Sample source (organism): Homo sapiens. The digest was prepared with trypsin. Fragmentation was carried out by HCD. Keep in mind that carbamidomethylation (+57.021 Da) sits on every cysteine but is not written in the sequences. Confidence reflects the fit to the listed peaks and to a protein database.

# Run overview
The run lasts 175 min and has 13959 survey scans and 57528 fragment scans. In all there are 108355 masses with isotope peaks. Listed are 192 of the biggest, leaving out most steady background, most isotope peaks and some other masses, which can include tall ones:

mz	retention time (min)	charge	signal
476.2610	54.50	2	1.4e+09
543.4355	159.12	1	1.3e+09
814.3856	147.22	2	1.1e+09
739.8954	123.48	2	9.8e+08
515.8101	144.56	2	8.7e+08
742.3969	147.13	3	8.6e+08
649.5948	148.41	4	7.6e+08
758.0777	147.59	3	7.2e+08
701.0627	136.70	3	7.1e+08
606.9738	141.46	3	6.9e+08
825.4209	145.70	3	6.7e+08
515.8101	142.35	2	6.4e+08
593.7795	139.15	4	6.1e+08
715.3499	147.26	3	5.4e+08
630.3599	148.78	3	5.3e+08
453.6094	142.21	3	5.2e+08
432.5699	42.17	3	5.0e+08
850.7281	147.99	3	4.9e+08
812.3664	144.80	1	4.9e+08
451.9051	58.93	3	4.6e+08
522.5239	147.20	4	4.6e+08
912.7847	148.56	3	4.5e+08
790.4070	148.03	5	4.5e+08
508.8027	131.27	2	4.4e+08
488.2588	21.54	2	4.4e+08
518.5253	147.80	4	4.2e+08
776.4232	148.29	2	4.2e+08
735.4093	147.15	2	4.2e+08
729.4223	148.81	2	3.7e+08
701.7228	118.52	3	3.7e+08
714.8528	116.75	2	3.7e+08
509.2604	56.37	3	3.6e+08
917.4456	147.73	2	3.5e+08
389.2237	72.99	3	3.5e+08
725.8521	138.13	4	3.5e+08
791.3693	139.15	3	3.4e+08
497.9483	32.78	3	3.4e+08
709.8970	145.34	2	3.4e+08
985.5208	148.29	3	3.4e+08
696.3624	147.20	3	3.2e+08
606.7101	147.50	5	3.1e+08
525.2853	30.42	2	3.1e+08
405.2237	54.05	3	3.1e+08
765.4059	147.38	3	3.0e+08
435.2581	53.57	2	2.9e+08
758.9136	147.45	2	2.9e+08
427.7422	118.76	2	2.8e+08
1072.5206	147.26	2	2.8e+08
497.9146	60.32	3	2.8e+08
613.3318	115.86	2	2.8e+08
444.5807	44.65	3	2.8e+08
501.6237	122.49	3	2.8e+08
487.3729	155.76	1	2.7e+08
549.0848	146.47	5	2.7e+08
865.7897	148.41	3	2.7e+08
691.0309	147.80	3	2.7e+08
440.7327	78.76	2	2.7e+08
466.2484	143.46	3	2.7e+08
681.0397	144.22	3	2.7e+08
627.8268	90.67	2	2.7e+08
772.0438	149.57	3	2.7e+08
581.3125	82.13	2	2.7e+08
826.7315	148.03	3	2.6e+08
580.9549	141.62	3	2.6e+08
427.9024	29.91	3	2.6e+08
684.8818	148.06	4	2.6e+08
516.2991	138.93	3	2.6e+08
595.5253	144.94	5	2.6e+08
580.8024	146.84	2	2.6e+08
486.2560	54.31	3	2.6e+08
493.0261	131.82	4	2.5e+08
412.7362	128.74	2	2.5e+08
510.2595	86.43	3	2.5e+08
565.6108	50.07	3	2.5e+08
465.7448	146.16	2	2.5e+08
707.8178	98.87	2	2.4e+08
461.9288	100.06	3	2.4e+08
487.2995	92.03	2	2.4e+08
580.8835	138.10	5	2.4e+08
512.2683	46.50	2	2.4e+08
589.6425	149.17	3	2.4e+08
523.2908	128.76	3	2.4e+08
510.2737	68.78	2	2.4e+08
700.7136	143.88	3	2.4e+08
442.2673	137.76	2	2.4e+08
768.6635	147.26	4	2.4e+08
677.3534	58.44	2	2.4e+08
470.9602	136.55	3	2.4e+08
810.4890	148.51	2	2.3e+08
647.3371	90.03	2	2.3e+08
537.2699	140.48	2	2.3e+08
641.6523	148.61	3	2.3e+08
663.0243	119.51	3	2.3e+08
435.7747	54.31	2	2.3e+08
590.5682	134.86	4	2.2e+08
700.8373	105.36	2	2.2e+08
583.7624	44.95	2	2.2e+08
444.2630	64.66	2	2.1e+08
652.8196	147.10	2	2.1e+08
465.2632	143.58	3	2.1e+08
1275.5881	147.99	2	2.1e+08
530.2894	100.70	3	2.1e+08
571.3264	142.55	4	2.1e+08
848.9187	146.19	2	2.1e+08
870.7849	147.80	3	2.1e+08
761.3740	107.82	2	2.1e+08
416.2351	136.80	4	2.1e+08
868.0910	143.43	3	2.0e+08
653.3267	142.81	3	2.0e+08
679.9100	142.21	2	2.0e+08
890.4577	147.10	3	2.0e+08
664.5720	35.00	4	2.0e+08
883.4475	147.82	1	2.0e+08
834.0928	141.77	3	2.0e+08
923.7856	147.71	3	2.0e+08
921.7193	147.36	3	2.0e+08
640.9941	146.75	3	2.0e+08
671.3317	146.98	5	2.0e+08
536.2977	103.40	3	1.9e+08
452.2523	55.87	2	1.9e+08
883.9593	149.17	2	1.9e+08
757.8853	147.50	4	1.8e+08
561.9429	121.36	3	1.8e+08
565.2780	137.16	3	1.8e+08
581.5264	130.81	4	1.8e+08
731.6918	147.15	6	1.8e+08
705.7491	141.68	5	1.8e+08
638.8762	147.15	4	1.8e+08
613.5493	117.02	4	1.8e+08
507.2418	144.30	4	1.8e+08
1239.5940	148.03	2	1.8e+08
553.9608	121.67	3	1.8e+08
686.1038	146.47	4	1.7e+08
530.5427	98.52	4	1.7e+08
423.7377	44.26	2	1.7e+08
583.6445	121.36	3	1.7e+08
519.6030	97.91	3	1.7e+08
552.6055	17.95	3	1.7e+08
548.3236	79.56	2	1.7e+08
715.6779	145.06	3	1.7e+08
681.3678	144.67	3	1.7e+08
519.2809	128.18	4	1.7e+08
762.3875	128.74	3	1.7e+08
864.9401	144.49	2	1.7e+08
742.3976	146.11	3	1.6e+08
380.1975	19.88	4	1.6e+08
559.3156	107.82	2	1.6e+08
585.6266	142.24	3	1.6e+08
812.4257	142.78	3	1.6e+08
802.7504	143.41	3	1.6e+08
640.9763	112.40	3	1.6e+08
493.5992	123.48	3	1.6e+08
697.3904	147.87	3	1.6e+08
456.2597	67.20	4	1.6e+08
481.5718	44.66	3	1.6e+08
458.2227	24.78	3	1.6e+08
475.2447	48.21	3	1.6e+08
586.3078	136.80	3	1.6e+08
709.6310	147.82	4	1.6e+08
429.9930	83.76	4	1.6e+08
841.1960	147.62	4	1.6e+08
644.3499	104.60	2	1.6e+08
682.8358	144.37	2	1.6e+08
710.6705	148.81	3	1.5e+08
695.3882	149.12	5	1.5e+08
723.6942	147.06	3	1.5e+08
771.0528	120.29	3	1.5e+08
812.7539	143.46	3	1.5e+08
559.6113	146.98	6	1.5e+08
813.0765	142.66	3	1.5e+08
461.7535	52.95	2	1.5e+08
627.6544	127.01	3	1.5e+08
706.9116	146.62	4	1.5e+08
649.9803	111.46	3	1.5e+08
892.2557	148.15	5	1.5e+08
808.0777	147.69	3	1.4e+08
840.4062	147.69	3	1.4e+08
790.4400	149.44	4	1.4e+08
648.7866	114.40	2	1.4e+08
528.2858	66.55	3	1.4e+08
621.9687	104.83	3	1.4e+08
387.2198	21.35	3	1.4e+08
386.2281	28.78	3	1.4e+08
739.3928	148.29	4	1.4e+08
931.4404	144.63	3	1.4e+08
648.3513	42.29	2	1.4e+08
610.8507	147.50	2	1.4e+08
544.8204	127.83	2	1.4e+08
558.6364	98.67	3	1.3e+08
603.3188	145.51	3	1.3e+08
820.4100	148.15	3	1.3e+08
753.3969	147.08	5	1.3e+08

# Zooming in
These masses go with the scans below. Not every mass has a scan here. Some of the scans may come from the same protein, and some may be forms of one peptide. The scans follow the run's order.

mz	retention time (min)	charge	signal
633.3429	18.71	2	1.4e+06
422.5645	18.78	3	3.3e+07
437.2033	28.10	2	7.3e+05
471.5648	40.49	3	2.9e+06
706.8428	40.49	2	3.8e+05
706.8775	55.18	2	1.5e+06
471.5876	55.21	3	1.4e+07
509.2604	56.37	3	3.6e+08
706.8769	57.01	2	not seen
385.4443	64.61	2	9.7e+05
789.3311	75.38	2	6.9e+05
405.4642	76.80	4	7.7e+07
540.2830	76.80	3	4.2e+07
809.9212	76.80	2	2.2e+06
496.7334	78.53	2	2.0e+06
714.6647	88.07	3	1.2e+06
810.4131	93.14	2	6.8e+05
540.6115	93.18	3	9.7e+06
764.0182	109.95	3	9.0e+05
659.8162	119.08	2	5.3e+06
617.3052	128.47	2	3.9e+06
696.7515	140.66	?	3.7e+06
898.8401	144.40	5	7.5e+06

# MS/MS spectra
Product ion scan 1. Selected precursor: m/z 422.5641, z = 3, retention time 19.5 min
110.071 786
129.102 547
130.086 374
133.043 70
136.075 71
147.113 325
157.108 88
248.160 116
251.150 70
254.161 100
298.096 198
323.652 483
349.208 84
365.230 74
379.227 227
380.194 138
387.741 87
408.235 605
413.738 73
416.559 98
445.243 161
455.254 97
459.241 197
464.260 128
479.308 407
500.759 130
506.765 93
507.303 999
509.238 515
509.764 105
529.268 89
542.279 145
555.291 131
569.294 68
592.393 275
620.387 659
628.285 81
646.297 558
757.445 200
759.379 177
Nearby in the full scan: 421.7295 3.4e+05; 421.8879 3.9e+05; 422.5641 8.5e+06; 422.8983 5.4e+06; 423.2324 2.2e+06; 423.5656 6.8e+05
Annotated peaks:
y1: 147.113
y2: 248.160
y3: 349.208
y4: 509.238
y5: 646.297
y5^2: 323.652
y6: 759.379
y6^2: 380.194
y9^2: 506.765
y10^2: 555.291
b2: 254.161
b4: 408.235
b5: 507.303
b6: 620.387
b7: 757.445
b7^2: 379.227
b8^2: 459.241
b9^2: 509.764
y1-18: 129.102
y1-17: 130.086
y5-18: 628.285
b9-18^2: 500.759
a5: 479.308
a6: 592.393
precursor-18^3: 416.559
int(LH): 251.150
int(HC): 298.096
imm. H: 110.071
imm. C(cam): 133.043
Interpretation: RPPGVLHCTTK
How sure: confident
Lower-ranked matches: none
Protein: 2',3'-cyclic-nucleotide 3'-phosphodiesterase (CNP, P09543)

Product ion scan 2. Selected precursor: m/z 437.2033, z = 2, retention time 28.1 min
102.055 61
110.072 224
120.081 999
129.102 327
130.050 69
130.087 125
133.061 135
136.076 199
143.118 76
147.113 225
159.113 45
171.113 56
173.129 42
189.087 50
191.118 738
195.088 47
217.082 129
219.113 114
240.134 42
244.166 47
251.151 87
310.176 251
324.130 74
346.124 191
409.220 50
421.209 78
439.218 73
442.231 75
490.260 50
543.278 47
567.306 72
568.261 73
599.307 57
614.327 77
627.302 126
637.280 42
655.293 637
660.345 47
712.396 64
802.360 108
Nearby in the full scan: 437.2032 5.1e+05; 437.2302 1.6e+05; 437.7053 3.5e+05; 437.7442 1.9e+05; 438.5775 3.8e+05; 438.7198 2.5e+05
Annotated peaks:
y1: 147.113
y2: 310.176
y3: 439.218
y4: 568.261
y5: 655.293
y6: 802.360
b2: 219.113
y1-18: 129.102
y1-17: 130.087
y3-18: 421.209
y5-18: 637.280
a2: 191.118
int(SE-28): 189.087
int(SE): 217.082
int(SEE): 346.124
imm. E: 102.055
imm. F: 120.081
imm. Y: 136.076
Interpretation: AFSEEYK
How sure: confident
Lower-ranked matches: none
Protein: 2',3'-cyclic-nucleotide 3'-phosphodiesterase (CNP, P09543)

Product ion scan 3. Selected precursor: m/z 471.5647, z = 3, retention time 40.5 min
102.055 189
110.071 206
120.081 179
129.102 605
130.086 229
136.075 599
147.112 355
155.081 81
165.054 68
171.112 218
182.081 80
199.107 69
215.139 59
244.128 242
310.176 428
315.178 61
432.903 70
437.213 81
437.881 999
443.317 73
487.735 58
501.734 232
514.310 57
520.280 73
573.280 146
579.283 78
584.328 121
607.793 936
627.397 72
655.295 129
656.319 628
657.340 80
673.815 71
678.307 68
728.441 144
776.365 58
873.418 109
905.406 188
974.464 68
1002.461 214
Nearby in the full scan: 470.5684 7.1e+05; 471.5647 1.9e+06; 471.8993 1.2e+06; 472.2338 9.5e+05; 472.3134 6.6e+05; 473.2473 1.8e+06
Relative to scan 2, this peptide measures about 539.28 Da heavier. Shared peaks include scan 2's y1, y2 and y5.
Annotated peaks:
y1: 147.112
y2: 310.176
y5: 655.295
y10^2: 579.283
y11^2: 607.793
y12^2: 656.319
y12^3: 437.881
b2: 199.107
b10: 974.464
b10^2: 487.735
y1-18: 129.102
y1-17: 130.086
a2: 171.112
int(PG): 155.081
imm. E: 102.055
imm. F: 120.081
imm. Y: 136.075
Interpretation: TPGARGAFSEEYK
How sure: confident
Lower-ranked matches: none
Protein: 2',3'-cyclic-nucleotide 3'-phosphodiesterase (CNP, P09543)

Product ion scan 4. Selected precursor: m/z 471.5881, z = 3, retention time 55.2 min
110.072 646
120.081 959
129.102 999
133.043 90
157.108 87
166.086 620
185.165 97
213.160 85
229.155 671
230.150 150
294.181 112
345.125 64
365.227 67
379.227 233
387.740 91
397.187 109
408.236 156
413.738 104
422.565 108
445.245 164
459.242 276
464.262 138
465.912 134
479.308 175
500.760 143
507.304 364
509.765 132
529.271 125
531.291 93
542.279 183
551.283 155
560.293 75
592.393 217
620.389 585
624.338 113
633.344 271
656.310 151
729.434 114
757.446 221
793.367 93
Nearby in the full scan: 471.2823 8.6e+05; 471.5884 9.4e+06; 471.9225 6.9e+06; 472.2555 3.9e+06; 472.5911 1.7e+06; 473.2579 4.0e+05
Against scan 1, this peptide measures about 147.07 Da heavier. Recurring here: scan 1's b4, b5, b6, b7, b7^2, b8^2 and b9^2. Shifted by that mass, divided by the ion's charge: scan 1's y1 to 294.181 (y2 here), y4 to 656.310 (y5 here), y5 to 793.367 (y6 here), y5^2 to 397.187 (y6^2 here).
Annotated peaks:
y1: 166.086
y2: 294.181
y5: 656.310
y6: 793.367
y6^2: 397.187
b4: 408.236
b5: 507.304
b6: 620.389
b7: 757.446
b7^2: 379.227
b8^2: 459.242
b9^2: 509.765
b10^2: 560.293
b11^2: 624.338
b9-18^2: 500.760
b10-18^2: 551.283
a5: 479.308
a6: 592.393
precursor-17^3: 465.912
int(VL-28): 185.165
int(VL): 213.160
int(TK): 230.150
imm. H: 110.072
imm. F: 120.081
imm. C(cam): 133.043
Interpretation: RPPGVLHCTTKF
How sure: confident
Lower-ranked matches: none
Protein: 2',3'-cyclic-nucleotide 3'-phosphodiesterase (CNP, P09543)

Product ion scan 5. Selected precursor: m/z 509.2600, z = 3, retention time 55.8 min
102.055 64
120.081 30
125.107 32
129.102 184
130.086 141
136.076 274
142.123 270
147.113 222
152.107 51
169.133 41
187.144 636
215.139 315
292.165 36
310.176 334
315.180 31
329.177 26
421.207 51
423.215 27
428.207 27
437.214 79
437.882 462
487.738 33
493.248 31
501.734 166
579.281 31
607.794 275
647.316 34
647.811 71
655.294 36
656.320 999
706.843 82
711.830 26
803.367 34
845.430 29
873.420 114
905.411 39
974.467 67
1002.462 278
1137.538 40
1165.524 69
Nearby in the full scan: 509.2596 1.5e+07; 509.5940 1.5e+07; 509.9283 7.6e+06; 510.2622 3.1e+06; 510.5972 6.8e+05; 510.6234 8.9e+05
Compared with scan 3, this peptide measures about 113.09 Da heavier. The peaks in common include scan 3's y1, y2, y5, y10^2, y11^2, y12^2 and y12^3.
Annotated peaks:
y1: 147.113
y2: 310.176
y5: 655.294
y10^2: 579.281
y11^2: 607.794
y12^2: 656.320
y12^3: 437.882
y13^2: 706.843
b2: 215.139
y1-18: 129.102
y1-17: 130.086
y2-18: 292.165
y3-18: 421.207
y12-18^2: 647.316
y12-17^2: 647.811
a2: 187.144
imm. E: 102.055
imm. F: 120.081
imm. Y: 136.076
Interpretation: ITPGARGAFSEEYK
How sure: confident
Lower-ranked matches: none
Protein: 2',3'-cyclic-nucleotide 3'-phosphodiesterase (CNP, P09543)

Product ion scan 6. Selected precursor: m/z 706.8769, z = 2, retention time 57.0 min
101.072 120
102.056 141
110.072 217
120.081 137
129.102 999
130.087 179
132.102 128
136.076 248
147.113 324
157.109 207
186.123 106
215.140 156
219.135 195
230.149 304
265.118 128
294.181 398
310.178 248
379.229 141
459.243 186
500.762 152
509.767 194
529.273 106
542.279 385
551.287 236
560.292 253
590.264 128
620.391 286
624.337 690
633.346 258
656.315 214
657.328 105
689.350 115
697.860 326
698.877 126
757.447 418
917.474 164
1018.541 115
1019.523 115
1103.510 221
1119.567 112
The same neutral mass as scan 4, in a different charge state, but 2 min later. The peaks in common include scan 4's b7, b7^2, b8^2, b9^2, b10^2, b11^2, y2 and y5.
Annotated peaks:
y2: 294.181
y5: 656.315
b6: 620.391
b7: 757.447
b7^2: 379.229
b8: 917.474
b8^2: 459.243
b9: 1018.541
b9^2: 509.767
b10: 1119.567
b10^2: 560.292
b11^2: 624.337
b9-18^2: 500.762
b10-18^2: 551.287
precursor-18^2: 697.860
int(TK): 230.149
imm. H: 110.072
imm. F: 120.081
Interpretation: RPPGVLHCTTKF
How sure: confident
Lower-ranked matches: none
Protein: 2',3'-cyclic-nucleotide 3'-phosphodiesterase (CNP, P09543)

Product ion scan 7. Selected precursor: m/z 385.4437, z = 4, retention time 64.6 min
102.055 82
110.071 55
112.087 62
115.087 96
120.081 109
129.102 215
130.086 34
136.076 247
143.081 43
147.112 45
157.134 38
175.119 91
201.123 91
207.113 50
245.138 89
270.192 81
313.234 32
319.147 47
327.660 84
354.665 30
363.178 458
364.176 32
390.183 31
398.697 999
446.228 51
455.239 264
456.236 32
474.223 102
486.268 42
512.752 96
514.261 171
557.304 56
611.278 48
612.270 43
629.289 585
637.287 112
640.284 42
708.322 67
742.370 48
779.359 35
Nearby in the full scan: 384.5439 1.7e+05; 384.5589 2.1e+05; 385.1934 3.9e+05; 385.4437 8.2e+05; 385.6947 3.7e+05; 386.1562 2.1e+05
Annotated peaks:
y1: 175.119
y4^2: 327.660
y5^2: 363.178
y6^2: 398.697
y7^2: 455.239
y8^2: 512.752
b2: 270.192
b4: 514.261
b5: 629.289
b6: 742.370
y3-17: 474.223
y4-17: 637.287
y4-17^2: 319.147
y5-17: 708.322
y5-17^2: 354.665
y6-17: 779.359
y6-17^2: 390.183
b5-18: 611.278
a4: 486.268
int(AA-28): 115.087
int(AA): 143.081
imm. E: 102.055
imm. R-17: 112.087
imm. Y: 136.076
Interpretation: RLDEDLAAYCRR picked at isotope +1
How sure: confident
Lower-ranked matches: none
Protein: 2',3'-cyclic-nucleotide 3'-phosphodiesterase (CNP, P09543)

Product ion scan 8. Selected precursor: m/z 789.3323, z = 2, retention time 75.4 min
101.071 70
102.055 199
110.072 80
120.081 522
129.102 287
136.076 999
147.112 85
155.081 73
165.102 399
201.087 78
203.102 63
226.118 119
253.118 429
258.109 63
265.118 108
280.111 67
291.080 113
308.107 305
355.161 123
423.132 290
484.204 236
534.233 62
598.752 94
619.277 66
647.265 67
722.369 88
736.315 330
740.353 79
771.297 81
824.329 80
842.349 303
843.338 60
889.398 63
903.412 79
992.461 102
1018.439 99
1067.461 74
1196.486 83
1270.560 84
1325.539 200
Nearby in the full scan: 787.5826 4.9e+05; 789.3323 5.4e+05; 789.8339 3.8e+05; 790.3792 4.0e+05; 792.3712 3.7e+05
Annotated peaks:
y2: 253.118
y7: 736.315
y10: 992.461
y12: 1270.560
b2: 308.107
b3: 423.132
b7: 842.349
b10: 1067.461
b10^2: 534.233
b11: 1196.486
b11^2: 598.752
b12: 1325.539
b7-18: 824.329
a2: 280.111
int(PG): 155.081
int(AE): 201.087
int(APG): 226.118
int(GAE): 258.109
int(PGAE): 355.161
int(PGAEE): 484.204
int(PGAEEY): 647.265
imm. E: 102.055
imm. F: 120.081
imm. Y: 136.076
Interpretation: FCDYGKAPGAEEYA
How sure: confident
Lower-ranked matches: none
Protein: 2',3'-cyclic-nucleotide 3'-phosphodiesterase (CNP, P09543)

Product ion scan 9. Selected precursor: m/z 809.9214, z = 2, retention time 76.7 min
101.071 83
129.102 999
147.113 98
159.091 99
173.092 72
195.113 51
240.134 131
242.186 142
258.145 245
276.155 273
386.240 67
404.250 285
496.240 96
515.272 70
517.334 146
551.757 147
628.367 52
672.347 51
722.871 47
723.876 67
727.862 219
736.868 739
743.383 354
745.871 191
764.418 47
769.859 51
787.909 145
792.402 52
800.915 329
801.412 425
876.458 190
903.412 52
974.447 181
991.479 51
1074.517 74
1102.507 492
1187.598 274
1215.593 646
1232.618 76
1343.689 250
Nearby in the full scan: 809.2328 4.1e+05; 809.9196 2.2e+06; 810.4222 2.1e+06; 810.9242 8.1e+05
Annotated peaks:
y1: 147.113
y2: 276.155
y3: 404.250
y4: 517.334
y7: 876.458
y8: 991.479
y11^2: 723.876
b2: 173.092
b4: 515.272
b6: 743.383
b7: 903.412
b8: 974.447
b9: 1102.507
b9^2: 551.757
b10: 1215.593
b11: 1343.689
b11^2: 672.347
b12^2: 736.868
y1-18: 129.102
y2-18: 258.145
y3-18: 386.240
b12-18^2: 727.862
a9: 1074.517
a10: 1187.598
precursor-18^2: 800.915
precursor-17^2: 801.412
int(LK): 242.186
imm. Q: 101.071
imm. W: 159.091
Interpretation: TAWRLDCAQLKEK
How sure: confident
Lower-ranked matches: none
Protein: 2',3'-cyclic-nucleotide 3'-phosphodiesterase (CNP, P09543)

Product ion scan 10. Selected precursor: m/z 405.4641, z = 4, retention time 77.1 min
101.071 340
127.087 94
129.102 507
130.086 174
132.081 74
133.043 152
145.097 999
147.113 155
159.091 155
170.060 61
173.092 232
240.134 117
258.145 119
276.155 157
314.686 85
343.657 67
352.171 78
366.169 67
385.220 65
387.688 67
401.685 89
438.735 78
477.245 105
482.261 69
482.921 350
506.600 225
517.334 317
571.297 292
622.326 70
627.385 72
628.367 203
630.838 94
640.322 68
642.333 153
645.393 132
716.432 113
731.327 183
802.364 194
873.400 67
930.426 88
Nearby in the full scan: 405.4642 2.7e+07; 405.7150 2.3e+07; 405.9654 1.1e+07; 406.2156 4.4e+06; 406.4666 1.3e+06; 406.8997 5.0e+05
Same neutral mass as scan 9, at another charge and at about the same time. Shared peaks include that scan's b2, y1, y2 and y4.
Annotated peaks:
y1: 147.113
y2: 276.155
y4: 517.334
y5: 645.393
y6: 716.432
y7^2: 438.735
y10^2: 630.838
y11^3: 482.921
y12^3: 506.600
b2: 173.092
b5^2: 314.686
y1-18: 129.102
y1-17: 130.086
y2-18: 258.145
y5-18: 627.385
y10-17^2: 622.326
a2: 145.097
int(RLD): 385.220
int(WRLD): 571.297
imm. Q: 101.071
imm. C(cam): 133.043
imm. W: 159.091
Interpretation: TAWRLDCAQLKEK
How sure: confident
Lower-ranked matches: none
Protein: 2',3'-cyclic-nucleotide 3'-phosphodiesterase (CNP, P09543)

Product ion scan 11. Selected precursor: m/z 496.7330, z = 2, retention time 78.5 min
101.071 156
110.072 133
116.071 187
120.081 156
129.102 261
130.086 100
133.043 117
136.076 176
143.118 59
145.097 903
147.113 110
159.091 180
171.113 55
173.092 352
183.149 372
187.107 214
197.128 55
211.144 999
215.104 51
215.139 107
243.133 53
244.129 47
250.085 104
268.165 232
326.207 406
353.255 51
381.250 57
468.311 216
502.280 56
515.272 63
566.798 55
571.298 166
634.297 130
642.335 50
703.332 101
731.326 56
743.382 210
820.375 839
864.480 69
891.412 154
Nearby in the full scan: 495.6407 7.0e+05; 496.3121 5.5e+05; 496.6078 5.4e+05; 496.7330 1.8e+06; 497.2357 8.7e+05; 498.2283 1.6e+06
Relative to scan 9, this peptide measures about 626.38 Da lighter. The peaks in common include that scan's b2, b4 and b6. Moved by the same mass: scan 9's y7 to 250.085 (y2 here).
Annotated peaks:
y2: 250.085
y5: 634.297
y6: 820.375
y7: 891.412
b2: 173.092
b4: 515.272
b6: 743.382
a2: 145.097
int(WRLD): 571.298
imm. C(cam): 133.043
imm. W: 159.091
Interpretation: TAWRLDCA
How sure: confident
Lower-ranked matches: none
Protein: 2',3'-cyclic-nucleotide 3'-phosphodiesterase (CNP, P09543)

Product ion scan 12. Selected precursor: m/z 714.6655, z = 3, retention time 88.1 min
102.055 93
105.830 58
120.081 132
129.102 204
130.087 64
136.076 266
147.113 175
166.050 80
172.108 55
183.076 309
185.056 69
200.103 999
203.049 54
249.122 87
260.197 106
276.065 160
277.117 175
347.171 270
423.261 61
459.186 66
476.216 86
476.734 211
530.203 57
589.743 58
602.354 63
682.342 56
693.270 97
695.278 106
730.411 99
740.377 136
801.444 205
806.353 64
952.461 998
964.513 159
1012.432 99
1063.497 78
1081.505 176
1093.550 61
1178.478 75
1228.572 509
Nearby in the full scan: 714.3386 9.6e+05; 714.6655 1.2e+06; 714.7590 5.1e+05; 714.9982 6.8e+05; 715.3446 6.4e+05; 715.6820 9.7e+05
Annotated peaks:
y1: 147.113
y2: 260.197
y5: 602.354
y6: 730.411
y7: 801.444
y8: 964.513
y9: 1093.550
b2: 276.065
b6: 695.278
b11: 1178.478
b11^2: 589.743
y1-18: 129.102
y1-17: 130.087
imm. E: 102.055
imm. Y: 136.076
Interpretation: CDYGKAPGAEEYAQQDVLK
How sure: confident
Lower-ranked matches: none
Protein: 2',3'-cyclic-nucleotide 3'-phosphodiesterase (CNP, P09543)

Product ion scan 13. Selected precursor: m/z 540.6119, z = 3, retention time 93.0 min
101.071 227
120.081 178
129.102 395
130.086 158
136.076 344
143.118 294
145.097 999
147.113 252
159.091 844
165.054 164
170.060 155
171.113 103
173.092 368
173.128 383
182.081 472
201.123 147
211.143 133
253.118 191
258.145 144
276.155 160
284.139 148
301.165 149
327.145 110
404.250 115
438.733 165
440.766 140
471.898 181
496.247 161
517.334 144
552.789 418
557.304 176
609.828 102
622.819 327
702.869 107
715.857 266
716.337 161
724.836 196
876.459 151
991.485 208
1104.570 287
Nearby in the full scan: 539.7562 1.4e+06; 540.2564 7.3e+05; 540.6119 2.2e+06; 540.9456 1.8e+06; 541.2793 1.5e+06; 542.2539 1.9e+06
Compared with scan 9, the neutral mass is about 0.99 Da heavier. Recurring here: scan 9's b2, y1, y2, y3, y4, y7 and y8.
Annotated peaks:
y1: 147.113
y2: 276.155
y3: 404.250
y4: 517.334
y7: 876.459
y7^2: 438.733
y8: 991.485
y8^2: 496.247
y9: 1104.570
y9^2: 552.789
b2: 173.092
y1-18: 129.102
y1-17: 130.086
y2-18: 258.145
y10-17^2: 622.819
y11-17^2: 715.857
a2: 145.097
imm. Q: 101.071
imm. W: 159.091
Interpretation: TAWR[Deamidated]LDCAQLKEK
How sure: confident
Lower-ranked matches: none
Protein: 2',3'-cyclic-nucleotide 3'-phosphodiesterase (CNP, P09543)

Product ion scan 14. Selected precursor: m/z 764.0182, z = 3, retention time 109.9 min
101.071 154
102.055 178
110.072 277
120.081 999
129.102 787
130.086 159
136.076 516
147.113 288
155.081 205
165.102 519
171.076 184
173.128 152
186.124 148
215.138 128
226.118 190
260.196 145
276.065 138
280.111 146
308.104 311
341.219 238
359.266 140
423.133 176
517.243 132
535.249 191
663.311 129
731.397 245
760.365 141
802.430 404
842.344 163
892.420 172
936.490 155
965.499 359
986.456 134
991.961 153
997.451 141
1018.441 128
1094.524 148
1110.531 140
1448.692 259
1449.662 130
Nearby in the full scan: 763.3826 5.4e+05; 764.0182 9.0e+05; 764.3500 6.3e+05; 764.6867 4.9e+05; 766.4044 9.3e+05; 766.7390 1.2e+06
Against scan 8, the neutral mass is about 712.38 Da heavier. The peaks in common include scan 8's b2, b3 and b7. Moved by the same mass: scan 8's y2 to 965.499 (y8 here), y7 to 1448.692 (y13 here).
Annotated peaks:
y1: 147.113
y2: 260.196
y3: 359.266
y6: 731.397
y7: 802.430
y8: 965.499
y9: 1094.524
y13: 1448.692
y14^2: 760.365
y18^2: 991.961
b2: 308.104
b3: 423.133
b7: 842.344
y1-18: 129.102
y1-17: 130.086
a2: 280.111
int(PG): 155.081
int(GK): 186.124
int(APG): 226.118
int(CD): 276.065
imm. Q: 101.071
imm. E: 102.055
imm. F: 120.081
imm. Y: 136.076
Interpretation: FCDYGKAPGAEEYAQ[Deamidated]QDVLK
How sure: tentative
Lower-ranked matches: FCDYGKAPGAEEYAQQ[Deamidated]DVLK [tentative]
Protein: 2',3'-cyclic-nucleotide 3'-phosphodiesterase (CNP, P09543)

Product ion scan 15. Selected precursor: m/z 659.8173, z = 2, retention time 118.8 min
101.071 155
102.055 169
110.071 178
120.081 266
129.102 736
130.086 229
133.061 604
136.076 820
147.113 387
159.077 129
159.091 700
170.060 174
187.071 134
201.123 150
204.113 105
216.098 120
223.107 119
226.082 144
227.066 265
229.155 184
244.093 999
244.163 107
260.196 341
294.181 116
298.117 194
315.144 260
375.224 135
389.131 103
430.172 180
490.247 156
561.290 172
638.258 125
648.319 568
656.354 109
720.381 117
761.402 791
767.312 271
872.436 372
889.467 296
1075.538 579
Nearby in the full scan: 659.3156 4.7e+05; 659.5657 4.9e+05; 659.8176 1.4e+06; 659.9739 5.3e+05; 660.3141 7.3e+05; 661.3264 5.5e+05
Annotated peaks:
y1: 147.113
y2: 260.196
y3: 375.224
y4: 490.247
y5: 561.290
y6: 648.319
y7: 761.402
y8: 889.467
y9: 1075.538
b2: 244.093
b3: 430.172
y1-18: 129.102
y1-17: 130.086
y8-17: 872.436
b2-18: 226.082
b2-17: 227.066
a2: 216.098
int(SA): 159.077
int(AD): 187.071
int(LS): 201.123
int(QW): 315.144
int(SADD): 389.131
imm. Q: 101.071
imm. W: 159.091
Interpretation: N[Deamidated]QWQLSADDLK
How sure: fairly confident
Lower-ranked matches: NQ[Deamidated]WQLSADDLK [doubtful]
Protein: 2',3'-cyclic-nucleotide 3'-phosphodiesterase (CNP, P09543)

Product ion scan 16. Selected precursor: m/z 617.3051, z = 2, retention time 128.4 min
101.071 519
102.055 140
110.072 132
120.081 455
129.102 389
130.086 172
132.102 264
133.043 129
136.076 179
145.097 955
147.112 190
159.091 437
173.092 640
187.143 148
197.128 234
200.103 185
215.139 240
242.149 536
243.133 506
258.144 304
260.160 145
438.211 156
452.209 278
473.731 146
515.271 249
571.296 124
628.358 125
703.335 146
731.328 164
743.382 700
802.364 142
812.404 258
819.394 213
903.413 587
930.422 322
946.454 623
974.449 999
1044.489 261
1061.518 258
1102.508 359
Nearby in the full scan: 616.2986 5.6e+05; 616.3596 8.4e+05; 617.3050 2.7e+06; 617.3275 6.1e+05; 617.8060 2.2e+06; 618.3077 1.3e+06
Relative to scan 11, the neutral mass is about 241.14 Da heavier. Shared peaks include that scan's b2, b4 and b6. Moved by the same mass: that scan's y6 to 1061.518 (y8 here).
Annotated peaks:
y1: 132.102
y2: 260.160
y8: 1061.518
b2: 173.092
b4: 515.271
b5: 628.358
b6: 743.382
b7: 903.413
b7^2: 452.209
b8: 974.449
b9: 1102.508
y2-18: 242.149
y2-17: 243.133
y8-17: 1044.489
a2: 145.097
a8: 946.454
int(AQ): 200.103
int(WRLD): 571.296
imm. Q: 101.071
imm. C(cam): 133.043
imm. W: 159.091
Interpretation: TAWRLDCAQL
How sure: confident
Lower-ranked matches: none
Protein: 2',3'-cyclic-nucleotide 3'-phosphodiesterase (CNP, P09543)

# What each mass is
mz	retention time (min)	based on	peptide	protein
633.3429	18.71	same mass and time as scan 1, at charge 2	RPPGVLHCTTK	CNP
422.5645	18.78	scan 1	RPPGVLHCTTK	CNP
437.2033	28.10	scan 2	AFSEEYK	CNP
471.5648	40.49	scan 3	TPGARGAFSEEYK	CNP
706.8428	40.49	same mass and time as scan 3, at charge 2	TPGARGAFSEEYK	CNP
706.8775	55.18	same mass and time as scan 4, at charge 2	RPPGVLHCTTKF	CNP
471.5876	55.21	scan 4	RPPGVLHCTTKF	CNP
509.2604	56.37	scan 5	ITPGARGAFSEEYK	CNP
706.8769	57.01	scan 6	RPPGVLHCTTKF	CNP
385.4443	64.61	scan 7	RLDEDLAAYCRR picked at isotope +1	CNP
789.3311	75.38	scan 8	FCDYGKAPGAEEYA	CNP
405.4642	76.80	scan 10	TAWRLDCAQLKEK	CNP
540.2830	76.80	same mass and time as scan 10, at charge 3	TAWRLDCAQLKEK	CNP
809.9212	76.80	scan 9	TAWRLDCAQLKEK	CNP
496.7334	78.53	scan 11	TAWRLDCA	CNP
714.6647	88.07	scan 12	CDYGKAPGAEEYAQQDVLK	CNP
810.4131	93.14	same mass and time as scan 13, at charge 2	TAWR[Deamidated]LDCAQLKEK	CNP
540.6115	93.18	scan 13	TAWR[Deamidated]LDCAQLKEK	CNP
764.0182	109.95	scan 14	FCDYGKAPGAEEYAQ[Deamidated]QDVLK (site uncertain)	CNP
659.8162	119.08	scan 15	N[Deamidated]QWQLSADDLK (site uncertain)	CNP
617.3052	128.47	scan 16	TAWRLDCAQL	CNP
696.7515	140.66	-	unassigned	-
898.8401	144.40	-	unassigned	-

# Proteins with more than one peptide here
- Scans 1, 2, 3, 4, 5, 6, 7, 8, 9, 10, 11, 12, 13, 14, 15 and 16: 13 peptides of 2',3'-cyclic-nucleotide 3'-phosphodiesterase (CNP, P09543). These scans cover residues 88-113, 152-175 and 245-275 of its 421 residues.